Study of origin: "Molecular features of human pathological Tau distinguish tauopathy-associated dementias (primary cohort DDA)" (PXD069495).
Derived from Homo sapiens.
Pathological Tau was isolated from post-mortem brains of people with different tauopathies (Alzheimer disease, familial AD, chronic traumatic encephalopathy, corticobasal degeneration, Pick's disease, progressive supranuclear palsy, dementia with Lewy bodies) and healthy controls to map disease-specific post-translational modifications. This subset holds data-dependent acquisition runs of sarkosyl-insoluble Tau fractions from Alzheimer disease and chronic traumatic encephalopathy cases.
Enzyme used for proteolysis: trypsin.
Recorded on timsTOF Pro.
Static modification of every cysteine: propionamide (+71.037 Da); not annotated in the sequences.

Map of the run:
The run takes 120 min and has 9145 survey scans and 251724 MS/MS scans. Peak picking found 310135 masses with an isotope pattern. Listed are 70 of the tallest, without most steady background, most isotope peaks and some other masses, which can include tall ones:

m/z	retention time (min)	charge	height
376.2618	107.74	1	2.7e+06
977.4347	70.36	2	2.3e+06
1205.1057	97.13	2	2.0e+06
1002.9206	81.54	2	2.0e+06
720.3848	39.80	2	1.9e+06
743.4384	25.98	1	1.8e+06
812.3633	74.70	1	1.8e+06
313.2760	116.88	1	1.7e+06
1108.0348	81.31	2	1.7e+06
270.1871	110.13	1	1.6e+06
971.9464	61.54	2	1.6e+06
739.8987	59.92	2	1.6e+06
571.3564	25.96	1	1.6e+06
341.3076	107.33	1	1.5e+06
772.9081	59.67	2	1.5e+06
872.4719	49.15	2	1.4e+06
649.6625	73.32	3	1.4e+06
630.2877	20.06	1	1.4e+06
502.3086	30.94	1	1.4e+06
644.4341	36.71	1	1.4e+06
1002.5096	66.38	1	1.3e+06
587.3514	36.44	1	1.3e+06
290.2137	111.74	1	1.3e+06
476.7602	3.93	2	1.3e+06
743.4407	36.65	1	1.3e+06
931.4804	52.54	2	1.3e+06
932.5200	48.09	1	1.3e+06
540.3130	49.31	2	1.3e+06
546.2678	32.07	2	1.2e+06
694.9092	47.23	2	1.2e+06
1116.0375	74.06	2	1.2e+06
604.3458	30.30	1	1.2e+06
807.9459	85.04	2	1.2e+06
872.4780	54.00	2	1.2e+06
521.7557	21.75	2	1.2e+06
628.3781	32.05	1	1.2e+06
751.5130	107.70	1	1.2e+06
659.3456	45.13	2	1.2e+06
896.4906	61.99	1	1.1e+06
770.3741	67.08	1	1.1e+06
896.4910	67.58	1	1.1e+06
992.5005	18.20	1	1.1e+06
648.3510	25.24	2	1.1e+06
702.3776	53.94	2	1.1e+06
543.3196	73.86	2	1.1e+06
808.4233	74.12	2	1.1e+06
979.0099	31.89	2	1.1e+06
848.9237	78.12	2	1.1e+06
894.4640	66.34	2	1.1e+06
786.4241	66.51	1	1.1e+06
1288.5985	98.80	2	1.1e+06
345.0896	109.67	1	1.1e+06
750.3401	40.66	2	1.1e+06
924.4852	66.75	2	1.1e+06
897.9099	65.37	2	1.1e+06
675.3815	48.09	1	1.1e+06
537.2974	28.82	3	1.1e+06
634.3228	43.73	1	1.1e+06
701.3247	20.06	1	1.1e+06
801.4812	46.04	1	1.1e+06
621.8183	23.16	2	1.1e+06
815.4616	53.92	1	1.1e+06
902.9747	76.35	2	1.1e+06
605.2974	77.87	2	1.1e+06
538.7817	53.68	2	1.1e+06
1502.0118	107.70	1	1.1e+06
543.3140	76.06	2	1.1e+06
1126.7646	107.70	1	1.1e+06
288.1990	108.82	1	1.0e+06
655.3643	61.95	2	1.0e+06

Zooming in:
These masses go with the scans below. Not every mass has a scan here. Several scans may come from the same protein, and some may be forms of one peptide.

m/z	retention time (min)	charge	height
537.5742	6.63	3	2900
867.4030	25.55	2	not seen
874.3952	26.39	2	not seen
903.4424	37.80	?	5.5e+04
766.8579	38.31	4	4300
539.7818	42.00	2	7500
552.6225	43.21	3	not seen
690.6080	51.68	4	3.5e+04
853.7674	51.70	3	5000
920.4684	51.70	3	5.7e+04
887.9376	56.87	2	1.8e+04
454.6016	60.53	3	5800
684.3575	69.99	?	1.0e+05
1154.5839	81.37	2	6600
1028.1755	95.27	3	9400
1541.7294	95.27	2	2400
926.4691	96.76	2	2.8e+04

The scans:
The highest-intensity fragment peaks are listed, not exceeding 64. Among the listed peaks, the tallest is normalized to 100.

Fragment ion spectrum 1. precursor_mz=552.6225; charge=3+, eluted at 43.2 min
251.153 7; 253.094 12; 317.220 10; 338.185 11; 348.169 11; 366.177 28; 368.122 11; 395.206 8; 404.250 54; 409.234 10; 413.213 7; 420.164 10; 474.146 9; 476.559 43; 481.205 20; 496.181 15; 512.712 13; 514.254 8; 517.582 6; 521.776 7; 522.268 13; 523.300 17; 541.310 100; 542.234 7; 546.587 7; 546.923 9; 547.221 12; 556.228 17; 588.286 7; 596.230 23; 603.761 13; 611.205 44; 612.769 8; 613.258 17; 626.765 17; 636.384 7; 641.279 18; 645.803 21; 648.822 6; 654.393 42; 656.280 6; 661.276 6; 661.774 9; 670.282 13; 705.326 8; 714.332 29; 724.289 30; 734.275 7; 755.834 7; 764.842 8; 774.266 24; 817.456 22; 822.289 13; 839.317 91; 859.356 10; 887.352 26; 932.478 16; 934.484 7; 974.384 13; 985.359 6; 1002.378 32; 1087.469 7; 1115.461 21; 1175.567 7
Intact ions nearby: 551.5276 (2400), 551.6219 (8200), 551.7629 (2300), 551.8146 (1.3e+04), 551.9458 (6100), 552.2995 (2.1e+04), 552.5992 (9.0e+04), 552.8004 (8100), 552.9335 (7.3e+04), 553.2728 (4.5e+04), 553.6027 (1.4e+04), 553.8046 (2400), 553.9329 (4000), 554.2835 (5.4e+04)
Fragment matches:
317.220: y3 +AVK
1175.567: b11
Candidates, best first:
  VIGIECSSISDYAVK selected as M+1 - 40%
  LRCSGGMRLTATYR - 10%
  none of these - 50%
Source protein: Protein arginine N-methyltransferase 1 (PRMT1, Q99873), if the peptide is right

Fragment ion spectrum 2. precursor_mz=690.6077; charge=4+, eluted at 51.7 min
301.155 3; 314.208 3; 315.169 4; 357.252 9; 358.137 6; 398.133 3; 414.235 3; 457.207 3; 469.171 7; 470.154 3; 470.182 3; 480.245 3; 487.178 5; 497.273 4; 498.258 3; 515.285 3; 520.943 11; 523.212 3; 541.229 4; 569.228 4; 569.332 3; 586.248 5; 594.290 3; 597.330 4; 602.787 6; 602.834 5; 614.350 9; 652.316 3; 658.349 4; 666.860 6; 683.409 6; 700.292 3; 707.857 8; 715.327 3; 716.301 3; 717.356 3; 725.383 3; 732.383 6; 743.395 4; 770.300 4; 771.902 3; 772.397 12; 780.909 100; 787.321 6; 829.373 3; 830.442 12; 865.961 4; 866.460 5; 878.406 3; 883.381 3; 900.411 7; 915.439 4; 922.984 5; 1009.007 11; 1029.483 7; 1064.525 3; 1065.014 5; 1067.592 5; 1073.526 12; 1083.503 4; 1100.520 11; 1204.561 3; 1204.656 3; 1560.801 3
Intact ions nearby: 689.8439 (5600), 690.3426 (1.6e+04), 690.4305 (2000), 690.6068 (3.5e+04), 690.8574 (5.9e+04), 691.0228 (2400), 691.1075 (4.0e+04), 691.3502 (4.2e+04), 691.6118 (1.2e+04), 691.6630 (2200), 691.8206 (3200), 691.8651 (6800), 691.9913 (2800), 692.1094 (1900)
Fragment matches:
357.252: y3 +PLK
683.409: y6 +PTQ
1067.592: y9 +NNR
1204.656: y10 +H
602.834: y10++
666.860: y11++ +Q
732.383: y12++ +M
1560.801: y13 +P
780.909: y13++
520.943: y13+++
830.442: y14++ +V
865.961: y15++ +A
922.984: y16++ +N
1009.007: y18++ +GD
1073.526: y19++ +E
314.208: b3 +SLL
515.285: b5 +SN
614.350: b6 +V
743.395: b7 +E
915.439: b9 +GD
1029.483: b10 +N
1100.520: b11 +A
569.332: y5-NH3
658.349: y11-NH3++
771.902: y13-H2O++
772.397: y13-NH3++
1064.525: y19-H2O++
1065.014: y19-NH3++
497.273: b5-H2O
498.258: b5-NH3
597.330: b6-NH3
725.383: b7-H2O
1083.503: b11-NH3
315.169: internal LSN
358.137: internal GDNA
414.235: internal LSNV
866.460: y15++ isotope
Candidates, best first:
  SLLSNVEGDNAVPMQHNNRPTQPLK - 99%
Source protein: Carbonic anhydrase 1 (CA1, P00915)

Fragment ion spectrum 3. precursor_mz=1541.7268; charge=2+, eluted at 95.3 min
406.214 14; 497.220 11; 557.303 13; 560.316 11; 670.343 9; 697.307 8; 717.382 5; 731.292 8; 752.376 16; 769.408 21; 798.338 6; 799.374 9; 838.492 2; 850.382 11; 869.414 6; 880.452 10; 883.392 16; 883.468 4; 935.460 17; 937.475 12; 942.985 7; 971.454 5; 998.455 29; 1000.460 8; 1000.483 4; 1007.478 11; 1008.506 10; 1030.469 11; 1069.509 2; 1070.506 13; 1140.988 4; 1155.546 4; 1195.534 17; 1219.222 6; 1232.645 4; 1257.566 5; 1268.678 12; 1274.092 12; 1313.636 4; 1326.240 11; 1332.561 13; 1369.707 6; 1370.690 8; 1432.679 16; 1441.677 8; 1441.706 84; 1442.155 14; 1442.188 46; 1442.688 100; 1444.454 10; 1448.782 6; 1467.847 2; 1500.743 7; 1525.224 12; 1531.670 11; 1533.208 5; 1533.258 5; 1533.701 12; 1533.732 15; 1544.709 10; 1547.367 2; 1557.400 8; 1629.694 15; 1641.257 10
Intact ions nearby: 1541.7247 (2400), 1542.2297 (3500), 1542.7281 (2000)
Fragment matches:
717.382: y6
880.452: y7 +Y
937.475: y8 +G
1008.506: y9 +A
1268.678: y11 +LF
1369.707: y12 +T
1007.478: y18++
1441.706: y26++
697.307: b6
798.338: b7 +T
998.455: b9 +SL
1069.509: b10 +A
1432.679: y26-H2O++
1533.208: prec-NH3++
497.220: internal PPQC
1533.701: prec-NH3++ isotope
Candidates, best first:
  AEPPQCTSLAWSADGQTLFAGYTDNLVR - 90%
Source protein: Small ribosomal subunit protein RACK1 (RACK1, P63244)

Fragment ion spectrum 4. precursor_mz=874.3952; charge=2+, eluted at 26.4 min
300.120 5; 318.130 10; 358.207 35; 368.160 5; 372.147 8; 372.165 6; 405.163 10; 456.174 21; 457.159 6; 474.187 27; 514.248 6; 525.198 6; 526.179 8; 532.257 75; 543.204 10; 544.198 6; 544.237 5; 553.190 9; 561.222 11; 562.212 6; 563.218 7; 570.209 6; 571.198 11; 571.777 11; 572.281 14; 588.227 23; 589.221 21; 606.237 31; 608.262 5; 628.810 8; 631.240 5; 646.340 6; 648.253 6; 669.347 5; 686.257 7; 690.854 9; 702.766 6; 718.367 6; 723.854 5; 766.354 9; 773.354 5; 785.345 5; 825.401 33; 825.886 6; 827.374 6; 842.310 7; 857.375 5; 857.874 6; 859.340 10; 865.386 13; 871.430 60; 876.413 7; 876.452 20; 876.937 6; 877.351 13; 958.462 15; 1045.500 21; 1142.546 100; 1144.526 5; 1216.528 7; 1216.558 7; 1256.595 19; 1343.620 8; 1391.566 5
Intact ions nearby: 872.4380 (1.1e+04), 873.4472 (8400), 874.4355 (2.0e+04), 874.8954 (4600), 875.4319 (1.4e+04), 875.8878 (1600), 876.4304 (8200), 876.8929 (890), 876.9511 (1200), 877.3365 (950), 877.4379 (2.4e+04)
Fragment matches:
358.207: y3 +PNK
532.257: y4 +C
871.430: y7 +PEI
958.462: y8 +S
1045.500: y9 +S
1142.546: y10 +P
571.777: y10++
1256.595: y11 +N
1343.620: y12 +S
766.354: y14++ +TS
318.130: b3 +SET
405.163: b4 +S
606.237: b6 +SN
877.351: b9 +PSS
1216.528: b12 +PEI
514.248: y9-H2O++
300.120: b3-H2O
474.187: b5-H2O
588.227: b6-H2O
686.257: b7-NH3
859.340: b9-H2O
865.386: prec-H2O++
572.281: y10++ isotope
Candidates, best first:
  SETSSNPSSPEICPNK - 99%
Source protein: Rap1 GTPase-activating protein 2 (RAP1GAP2, Q684P5)

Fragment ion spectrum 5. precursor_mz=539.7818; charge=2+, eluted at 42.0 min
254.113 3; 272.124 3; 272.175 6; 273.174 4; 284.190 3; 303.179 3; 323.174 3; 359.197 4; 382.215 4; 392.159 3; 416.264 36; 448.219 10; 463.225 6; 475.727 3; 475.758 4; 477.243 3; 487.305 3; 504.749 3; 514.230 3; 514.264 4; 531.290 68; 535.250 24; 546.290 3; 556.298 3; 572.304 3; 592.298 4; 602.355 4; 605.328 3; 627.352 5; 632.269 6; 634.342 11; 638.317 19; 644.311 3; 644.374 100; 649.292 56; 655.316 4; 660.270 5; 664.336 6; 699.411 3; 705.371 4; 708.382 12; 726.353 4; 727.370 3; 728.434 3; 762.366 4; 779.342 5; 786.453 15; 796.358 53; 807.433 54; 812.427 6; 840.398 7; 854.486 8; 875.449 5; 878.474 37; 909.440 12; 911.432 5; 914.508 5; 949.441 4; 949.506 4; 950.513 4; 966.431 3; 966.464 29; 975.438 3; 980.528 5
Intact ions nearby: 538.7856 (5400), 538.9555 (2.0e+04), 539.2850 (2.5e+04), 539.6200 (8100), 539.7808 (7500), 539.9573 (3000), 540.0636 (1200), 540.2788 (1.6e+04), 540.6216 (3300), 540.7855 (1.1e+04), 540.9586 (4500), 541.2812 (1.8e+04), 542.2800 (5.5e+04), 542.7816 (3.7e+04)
Fragment matches:
303.179: y2 +QR
416.264: y3 +L
531.290: y4 +D
644.374: y5 +L
807.433: y6 +Y
878.474: y7 +A
949.506: y8 +A
272.124: b3 +EAA
514.264: y4-NH3
627.352: y5-NH3
254.113: b3-H2O
950.513: y8 isotope
Candidates, best first:
  EAAYLDLQR - 99%
Source protein: Tubulin-specific chaperone A (TBCA, O75347)

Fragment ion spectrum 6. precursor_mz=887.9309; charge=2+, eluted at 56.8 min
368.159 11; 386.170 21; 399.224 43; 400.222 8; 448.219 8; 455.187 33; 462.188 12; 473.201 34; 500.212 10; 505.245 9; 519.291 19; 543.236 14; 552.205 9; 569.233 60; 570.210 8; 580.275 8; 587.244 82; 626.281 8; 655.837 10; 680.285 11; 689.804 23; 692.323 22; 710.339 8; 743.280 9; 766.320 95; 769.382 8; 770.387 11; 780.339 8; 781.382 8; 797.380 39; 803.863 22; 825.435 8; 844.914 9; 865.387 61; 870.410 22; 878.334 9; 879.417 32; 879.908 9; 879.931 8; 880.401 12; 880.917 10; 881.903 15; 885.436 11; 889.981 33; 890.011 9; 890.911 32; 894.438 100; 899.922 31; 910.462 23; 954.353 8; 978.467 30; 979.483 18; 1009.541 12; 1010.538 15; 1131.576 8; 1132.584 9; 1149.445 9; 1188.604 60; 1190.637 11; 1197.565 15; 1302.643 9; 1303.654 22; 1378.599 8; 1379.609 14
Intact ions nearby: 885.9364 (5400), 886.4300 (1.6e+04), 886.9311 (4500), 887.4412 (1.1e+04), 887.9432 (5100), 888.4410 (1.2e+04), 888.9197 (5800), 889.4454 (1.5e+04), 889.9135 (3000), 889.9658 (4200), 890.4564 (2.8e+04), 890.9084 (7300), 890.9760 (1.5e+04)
Fragment matches:
448.219: y3 +WDK
505.245: y4 +G
766.320: y6 +SC
865.387: y7 +V
978.467: y8 +I
1188.604: y10 +PI
1302.643: y11 +N
386.170: b4
473.201: b5 +S
587.244: b6 +N
797.380: b8 +PI
910.462: b9 +I
1009.541: b10 +V
368.159: b4-H2O
455.187: b5-H2O
569.233: b6-H2O
570.210: b6-NH3
780.339: b8-NH3
769.382: a8
879.417: prec-NH3++
500.212: internal PNSSN
1010.538: b10 isotope
Candidates, best first:
  SPNSSNPIIVSCGWDK - 98%
Source protein: Small ribosomal subunit protein RACK1 (RACK1, P63244)

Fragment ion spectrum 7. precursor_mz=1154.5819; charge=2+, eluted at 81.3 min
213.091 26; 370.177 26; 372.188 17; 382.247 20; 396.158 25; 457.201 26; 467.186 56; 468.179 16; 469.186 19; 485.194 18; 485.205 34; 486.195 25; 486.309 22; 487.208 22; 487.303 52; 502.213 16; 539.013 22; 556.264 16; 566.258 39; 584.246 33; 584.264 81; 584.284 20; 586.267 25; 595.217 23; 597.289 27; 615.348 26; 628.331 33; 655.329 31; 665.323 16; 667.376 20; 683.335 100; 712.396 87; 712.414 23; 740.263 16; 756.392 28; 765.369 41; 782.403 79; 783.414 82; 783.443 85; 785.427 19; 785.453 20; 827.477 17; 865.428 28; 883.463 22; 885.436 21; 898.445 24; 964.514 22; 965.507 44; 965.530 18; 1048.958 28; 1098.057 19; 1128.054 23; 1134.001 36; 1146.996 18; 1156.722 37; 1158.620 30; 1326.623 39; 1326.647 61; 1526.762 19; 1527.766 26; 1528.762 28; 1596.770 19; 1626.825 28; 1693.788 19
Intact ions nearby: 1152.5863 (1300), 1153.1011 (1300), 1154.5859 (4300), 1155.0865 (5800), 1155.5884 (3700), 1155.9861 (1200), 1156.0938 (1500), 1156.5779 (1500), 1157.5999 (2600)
Fragment matches:
486.309: y4
615.348: y5 +E
712.396: y6 +P
783.443: y7 +A
1326.647: y12
1526.762: y14 +TV
213.091: b2 +DP
485.194: b5 +NSA
584.264: b6 +V
683.335: b7 +V
782.403: b8 +V
883.463: b9 +T
1596.770: b16
655.329: y12-NH3++
396.158: b4-H2O
467.186: b5-H2O
468.179: b5-NH3
566.258: b6-H2O
665.323: b7-H2O
765.369: b8-NH3
865.428: b9-H2O
964.514: b10-H2O
965.507: b10-NH3
457.201: a5
372.188: internal NSAV
1527.766: y14 isotope
1528.762: y14 2nd isotope
Candidates, best first:
  DPNSAVVVTVGDELEAPEPITR - 99%
Source protein: Syntaphilin (SNPH, O15079)

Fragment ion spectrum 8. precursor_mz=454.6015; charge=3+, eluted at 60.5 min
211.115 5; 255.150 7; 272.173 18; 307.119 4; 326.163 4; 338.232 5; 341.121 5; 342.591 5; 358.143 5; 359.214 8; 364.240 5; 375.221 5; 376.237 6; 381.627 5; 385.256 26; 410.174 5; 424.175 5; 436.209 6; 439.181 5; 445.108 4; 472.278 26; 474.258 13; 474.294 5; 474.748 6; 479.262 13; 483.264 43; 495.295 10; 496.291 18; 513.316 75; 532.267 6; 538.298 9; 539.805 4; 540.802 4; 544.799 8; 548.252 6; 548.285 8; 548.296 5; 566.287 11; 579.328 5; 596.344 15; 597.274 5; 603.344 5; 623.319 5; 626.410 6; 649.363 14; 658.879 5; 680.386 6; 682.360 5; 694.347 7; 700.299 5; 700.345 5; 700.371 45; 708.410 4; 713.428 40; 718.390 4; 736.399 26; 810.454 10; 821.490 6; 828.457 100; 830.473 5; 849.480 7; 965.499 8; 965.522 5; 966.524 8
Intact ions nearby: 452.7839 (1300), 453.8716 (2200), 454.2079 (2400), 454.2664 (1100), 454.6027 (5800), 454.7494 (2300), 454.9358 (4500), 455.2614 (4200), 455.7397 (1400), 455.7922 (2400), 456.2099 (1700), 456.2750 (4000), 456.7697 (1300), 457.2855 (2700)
Fragment matches:
272.173: y2 +PR
385.256: y3 +I
513.316: y4 +Q
626.410: y5 +I
713.428: y6 +S
828.457: y7 +D
965.522: y8 +H
483.264: y8++
539.805: y9++ +L
596.344: y10++ +L
649.363: b6
736.399: b7 +S
849.480: b8 +I
255.150: y2-NH3
496.291: y4-NH3
810.454: y7-H2O
474.258: y8-H2O++
474.748: y8-NH3++
718.390: b7-H2O
821.490: a8
479.262: internal LLHD
Candidates, best first:
  GLLLHDSIQIPR - 99%
Source protein: Dystrophin (DMD, P11532)

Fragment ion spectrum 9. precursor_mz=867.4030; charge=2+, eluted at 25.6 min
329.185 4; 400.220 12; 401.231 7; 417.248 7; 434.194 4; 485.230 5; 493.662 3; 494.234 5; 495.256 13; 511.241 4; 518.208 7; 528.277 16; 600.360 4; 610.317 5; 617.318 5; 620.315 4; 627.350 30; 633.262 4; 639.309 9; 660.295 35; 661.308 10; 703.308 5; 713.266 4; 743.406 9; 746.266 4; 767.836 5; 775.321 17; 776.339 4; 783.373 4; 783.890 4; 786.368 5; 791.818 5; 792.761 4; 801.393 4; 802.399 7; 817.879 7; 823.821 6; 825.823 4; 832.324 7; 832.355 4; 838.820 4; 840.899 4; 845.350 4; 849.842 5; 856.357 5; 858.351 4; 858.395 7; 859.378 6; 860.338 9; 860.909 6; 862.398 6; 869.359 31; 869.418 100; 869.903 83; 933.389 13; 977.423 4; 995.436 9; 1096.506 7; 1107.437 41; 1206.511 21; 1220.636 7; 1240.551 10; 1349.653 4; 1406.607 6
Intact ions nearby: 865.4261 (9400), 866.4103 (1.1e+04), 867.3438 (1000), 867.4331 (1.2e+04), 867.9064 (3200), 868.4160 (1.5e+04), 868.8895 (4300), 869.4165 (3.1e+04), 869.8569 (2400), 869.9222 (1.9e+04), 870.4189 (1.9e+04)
Fragment matches:
434.194: y4
660.295: y6 +PE
775.321: y7 +D
933.389: y9 +GT
1107.437: y10 +C
1206.511: y11 +V
703.308: y13++ +AQ
329.185: b3 +VTQ
400.220: b4 +A
528.277: b5 +Q
627.350: b6 +V
801.393: b7 +C
858.351: y8-H2O
610.317: b6-NH3
783.373: b7-H2O
858.395: prec-H2O++
Candidates, best first:
  VTQAQVCGTDPESGDR - 99%
Source protein: Syntaphilin (SNPH, O15079)

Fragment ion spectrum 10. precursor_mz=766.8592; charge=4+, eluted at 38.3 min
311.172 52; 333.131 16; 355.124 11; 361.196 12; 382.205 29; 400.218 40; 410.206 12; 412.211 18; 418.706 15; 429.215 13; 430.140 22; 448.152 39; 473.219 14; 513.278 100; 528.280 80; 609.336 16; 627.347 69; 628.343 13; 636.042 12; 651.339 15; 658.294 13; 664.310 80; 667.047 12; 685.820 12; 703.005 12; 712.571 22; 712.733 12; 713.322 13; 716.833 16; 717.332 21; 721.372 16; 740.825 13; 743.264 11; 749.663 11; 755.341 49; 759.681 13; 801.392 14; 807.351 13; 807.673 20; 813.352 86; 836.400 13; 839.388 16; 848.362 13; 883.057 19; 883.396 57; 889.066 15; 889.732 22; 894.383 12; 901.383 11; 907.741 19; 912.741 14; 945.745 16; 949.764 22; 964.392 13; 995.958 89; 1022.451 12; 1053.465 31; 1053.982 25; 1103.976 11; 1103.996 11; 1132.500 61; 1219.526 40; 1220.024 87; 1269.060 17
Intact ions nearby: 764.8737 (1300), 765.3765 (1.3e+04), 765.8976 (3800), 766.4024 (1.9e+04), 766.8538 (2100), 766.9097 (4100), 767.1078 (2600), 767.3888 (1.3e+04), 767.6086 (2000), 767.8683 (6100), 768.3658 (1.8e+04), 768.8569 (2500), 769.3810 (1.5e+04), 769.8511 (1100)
Against scan 9, this peptide measures about 1330.62 Da heavier. The peaks in common include scan 9's b4, b5, b6 and b7.
Fragment matches:
513.278: y5
721.372: y7 +AH
361.196: y7++
836.400: y8 +D
418.706: y8++
839.388: y15++
995.958: y18++ +PES
664.310: y18+++
1053.465: y19++ +D
1103.996: y20++ +T
1132.500: y21++ +G
755.341: y21+++
1219.526: y22++ +C
813.352: y22+++
1269.060: y23++ +V
889.066: y24+++ +Q
400.218: b4
528.280: b5 +Q
627.347: b6 +V
801.392: b7 +C
912.741: b25+++
311.172: b3-H2O
382.205: b4-H2O
609.336: b6-H2O
448.152: internal CGTD
473.219: internal AQVC
1220.024: y22++ isotope
Candidates, best first:
  VTQAQVCGTDPESGDRCPELDAHPSGPR - 90%
Source protein: Syntaphilin (SNPH, O15079)

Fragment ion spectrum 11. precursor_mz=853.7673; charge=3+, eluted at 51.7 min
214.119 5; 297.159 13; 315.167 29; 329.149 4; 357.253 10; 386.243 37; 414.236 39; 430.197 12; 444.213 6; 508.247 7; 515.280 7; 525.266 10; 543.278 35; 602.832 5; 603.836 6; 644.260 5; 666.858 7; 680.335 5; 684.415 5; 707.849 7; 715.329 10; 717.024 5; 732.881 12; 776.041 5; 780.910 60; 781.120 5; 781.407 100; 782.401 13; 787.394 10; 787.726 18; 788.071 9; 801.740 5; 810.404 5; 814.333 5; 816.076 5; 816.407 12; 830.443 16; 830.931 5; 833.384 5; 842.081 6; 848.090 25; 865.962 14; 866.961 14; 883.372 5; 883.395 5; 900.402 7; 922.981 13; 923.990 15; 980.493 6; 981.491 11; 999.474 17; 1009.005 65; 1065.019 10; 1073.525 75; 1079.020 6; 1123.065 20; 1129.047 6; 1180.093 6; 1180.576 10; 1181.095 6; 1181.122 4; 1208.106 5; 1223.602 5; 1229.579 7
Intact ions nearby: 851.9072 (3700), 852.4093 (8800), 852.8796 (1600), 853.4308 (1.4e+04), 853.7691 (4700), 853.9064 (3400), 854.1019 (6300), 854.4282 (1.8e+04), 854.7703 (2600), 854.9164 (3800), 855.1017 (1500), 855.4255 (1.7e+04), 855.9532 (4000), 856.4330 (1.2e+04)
Against scan 2, this peptide measures about 200.12 Da lighter. The two peak together, so the shorter may have broken off the longer in the ion source. Recurring here: that scan's y10++, y11++, y13++, y14++, y15++, y16++, y18++ and y19++. Shifted by that mass: that scan's b5 to 315.167 (b3 here), b6 to 414.236 (b4 here), b7 to 543.278 (b5 here), b9 to 715.329 (b7 here), b11 to 900.402 (b9 here).
Fragment matches:
357.253: y3 +PLK
602.832: y10++
666.858: y11++ +Q
780.910: y13++ +PM
830.443: y14++ +V
865.962: y15++ +A
922.981: y16++ +N
980.493: y17++ +D
1009.005: y18++ +G
1073.525: y19++ +E
1123.065: y20++ +V
1180.093: y21++ +N
1223.602: y22++ +S
315.167: b3 +LSN
414.236: b4 +V
543.278: b5 +E
715.329: b7 +GD
900.402: b9 +NA
999.474: b10 +V
1065.019: y19-NH3++
297.159: b3-H2O
525.266: b5-H2O
883.372: b9-NH3
386.243: a4
848.090: prec-NH3+++
214.119: internal NV
430.197: internal SNVE
781.407: y13++ isotope
Candidates, best first:
  LSNVEGDNAVPMQHNNRPTQPLK - 99%
Source protein: Carbonic anhydrase 1 (CA1, P00915)

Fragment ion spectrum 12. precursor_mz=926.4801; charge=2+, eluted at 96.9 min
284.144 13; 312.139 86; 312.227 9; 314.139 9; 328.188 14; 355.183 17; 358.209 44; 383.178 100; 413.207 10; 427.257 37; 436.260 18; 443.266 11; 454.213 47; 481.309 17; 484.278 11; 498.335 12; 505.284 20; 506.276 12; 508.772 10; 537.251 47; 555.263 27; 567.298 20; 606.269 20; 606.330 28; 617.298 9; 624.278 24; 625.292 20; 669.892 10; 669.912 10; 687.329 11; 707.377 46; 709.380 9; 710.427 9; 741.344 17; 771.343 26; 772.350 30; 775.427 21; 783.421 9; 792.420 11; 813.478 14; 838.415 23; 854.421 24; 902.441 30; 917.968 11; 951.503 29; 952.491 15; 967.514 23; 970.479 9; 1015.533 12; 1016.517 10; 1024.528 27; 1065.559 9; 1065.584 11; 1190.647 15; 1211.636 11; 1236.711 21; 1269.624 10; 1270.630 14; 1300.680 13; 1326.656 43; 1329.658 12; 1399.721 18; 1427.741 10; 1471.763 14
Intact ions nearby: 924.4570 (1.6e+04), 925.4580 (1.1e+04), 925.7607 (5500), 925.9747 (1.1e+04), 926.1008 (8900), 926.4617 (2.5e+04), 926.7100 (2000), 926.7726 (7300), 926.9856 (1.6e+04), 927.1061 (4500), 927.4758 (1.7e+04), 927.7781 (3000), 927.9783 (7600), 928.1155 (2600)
Fragment matches:
436.260: y4
567.298: y5 +M
741.344: y6 +C
854.421: y7 +L
967.514: y8 +I
1024.528: y9 +G
1269.624: y12 +SGT
1326.656: y13 +G
312.227: b3 +VVL
427.257: b4 +D
709.380: b8-H2O
917.968: prec-NH3++
1270.630: y12 isotope
Candidates, best first:
  VVLDVGSGTGILCMFAAK - 90%
Source protein: Protein arginine N-methyltransferase 1 (PRMT1, Q99873)

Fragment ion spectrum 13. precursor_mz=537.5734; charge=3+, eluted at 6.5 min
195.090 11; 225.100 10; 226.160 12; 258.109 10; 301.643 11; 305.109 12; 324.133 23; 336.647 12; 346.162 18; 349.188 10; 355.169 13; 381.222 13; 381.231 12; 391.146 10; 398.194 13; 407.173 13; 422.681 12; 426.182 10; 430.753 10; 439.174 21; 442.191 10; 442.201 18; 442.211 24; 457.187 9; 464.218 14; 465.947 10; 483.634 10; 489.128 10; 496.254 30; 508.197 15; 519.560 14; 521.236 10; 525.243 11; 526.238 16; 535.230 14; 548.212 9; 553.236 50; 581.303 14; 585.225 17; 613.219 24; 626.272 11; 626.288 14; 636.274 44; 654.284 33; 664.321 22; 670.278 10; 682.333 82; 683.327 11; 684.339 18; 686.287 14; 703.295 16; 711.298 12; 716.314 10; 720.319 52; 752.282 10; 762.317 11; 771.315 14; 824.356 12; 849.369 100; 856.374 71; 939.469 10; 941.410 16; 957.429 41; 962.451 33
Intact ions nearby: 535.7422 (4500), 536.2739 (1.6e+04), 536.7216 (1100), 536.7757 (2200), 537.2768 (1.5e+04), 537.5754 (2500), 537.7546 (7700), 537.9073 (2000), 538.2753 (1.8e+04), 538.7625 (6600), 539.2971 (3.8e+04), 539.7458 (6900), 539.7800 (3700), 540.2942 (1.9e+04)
Fragment matches:
381.222: y3 +HPK
496.254: y4 +D
682.333: y5 +W
856.374: y6 +C
957.429: y7 +T
195.090: b2 +GH
324.133: b3 +E
553.236: b5 +TQ
654.284: b6 +T
664.321: y5-H2O
521.236: y8-NH3++
407.173: b4-H2O
535.230: b5-H2O
636.274: b6-H2O
525.243: a5
626.288: a6
439.174: internal WDH
613.219: internal CWDH
Candidates, best first:
  GHETQTTCWDHPK - 99%
Source protein: a variant or close relative of Dystrophin (DMD, P11532)

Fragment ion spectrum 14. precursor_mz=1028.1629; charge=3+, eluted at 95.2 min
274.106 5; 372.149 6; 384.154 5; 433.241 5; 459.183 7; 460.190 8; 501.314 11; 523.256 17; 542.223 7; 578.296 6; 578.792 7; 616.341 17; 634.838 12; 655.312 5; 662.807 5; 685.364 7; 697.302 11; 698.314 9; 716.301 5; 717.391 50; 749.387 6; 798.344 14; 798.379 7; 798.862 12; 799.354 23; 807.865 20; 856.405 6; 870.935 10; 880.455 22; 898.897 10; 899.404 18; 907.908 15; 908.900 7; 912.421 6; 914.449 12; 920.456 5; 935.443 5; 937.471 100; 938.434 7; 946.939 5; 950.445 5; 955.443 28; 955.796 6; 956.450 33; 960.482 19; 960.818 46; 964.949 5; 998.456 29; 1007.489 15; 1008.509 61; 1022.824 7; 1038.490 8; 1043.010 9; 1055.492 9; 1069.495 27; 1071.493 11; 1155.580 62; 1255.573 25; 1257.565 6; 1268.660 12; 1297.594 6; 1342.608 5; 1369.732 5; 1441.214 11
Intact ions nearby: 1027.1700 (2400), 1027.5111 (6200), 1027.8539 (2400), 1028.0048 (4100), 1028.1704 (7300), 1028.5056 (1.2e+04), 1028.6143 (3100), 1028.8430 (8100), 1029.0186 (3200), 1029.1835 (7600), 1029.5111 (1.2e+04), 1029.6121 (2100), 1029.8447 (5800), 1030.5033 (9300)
Same neutral mass as scan 3, in a different charge state and at about the same time. Shared peaks include that scan's b10, y6, y7, y8, y9, y11, y12 and y18++.
Fragment matches:
501.314: y4
616.341: y5 +D
717.391: y6 +T
880.455: y7 +Y
937.471: y8 +G
1008.509: y9 +A
1155.580: y10 +F
578.296: y10++
1268.660: y11 +L
634.838: y11++
1369.732: y12 +T
685.364: y12++
749.387: y13++ +Q
870.935: y16++ +ADG
914.449: y17++ +S
1007.489: y18++ +W
1043.010: y19++ +A
523.256: b5
697.302: b6 +C
798.344: b7 +T
998.456: b9 +SL
1069.495: b10 +A
1255.573: b11 +W
1342.608: b12 +S
920.456: y8-NH3
274.106: internal SAD
372.149: internal ADGQ
Candidates, best first:
  AEPPQCTSLAWSADGQTLFAGYTDNLVR - 99%
Source protein: Small ribosomal subunit protein RACK1 (RACK1, P63244)

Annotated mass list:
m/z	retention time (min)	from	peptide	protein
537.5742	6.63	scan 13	GHETQTTCWDHPK	a variant or close relative of DMD
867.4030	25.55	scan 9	VTQAQVCGTDPESGDR	SNPH
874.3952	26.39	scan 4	SETSSNPSSPEICPNK	RAP1GAP2
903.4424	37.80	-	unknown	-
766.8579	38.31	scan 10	VTQAQVCGTDPESGDRCPELDAHPSGPR	SNPH
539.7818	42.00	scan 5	EAAYLDLQR	TBCA
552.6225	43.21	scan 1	VIGIECSSISDYAVK selected as M+1 (only a guess)	PRMT1, if the peptide is right
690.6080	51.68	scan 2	SLLSNVEGDNAVPMQHNNRPTQPLK	CA1
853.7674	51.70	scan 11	LSNVEGDNAVPMQHNNRPTQPLK	CA1
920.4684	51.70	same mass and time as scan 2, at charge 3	SLLSNVEGDNAVPMQHNNRPTQPLK	CA1
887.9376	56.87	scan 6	SPNSSNPIIVSCGWDK	RACK1
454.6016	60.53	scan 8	GLLLHDSIQIPR	DMD
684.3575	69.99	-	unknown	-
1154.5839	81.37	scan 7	DPNSAVVVTVGDELEAPEPITR	SNPH
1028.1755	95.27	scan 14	AEPPQCTSLAWSADGQTLFAGYTDNLVR	RACK1
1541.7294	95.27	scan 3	AEPPQCTSLAWSADGQTLFAGYTDNLVR	RACK1
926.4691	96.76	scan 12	VVLDVGSGTGILCMFAAK	PRMT1

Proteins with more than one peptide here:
- Scans 2 and 11: 2 peptides of Carbonic anhydrase 1 (CA1, P00915). These scans cover residues 229-253 of its 261 residues.
- Scans 3, 6 and 14: 2 peptides of Small ribosomal subunit protein RACK1 (RACK1, P63244). These scans cover residues 157-172 and 281-308 of its 317 residues.
- Scans 7, 9 and 10: 3 peptides of Syntaphilin (SNPH, O15079). These scans cover residues 332-381 of its 494 residues.
- Scans 8 and 13: 2 peptides of Dystrophin (DMD, P11532) or of its close relatives.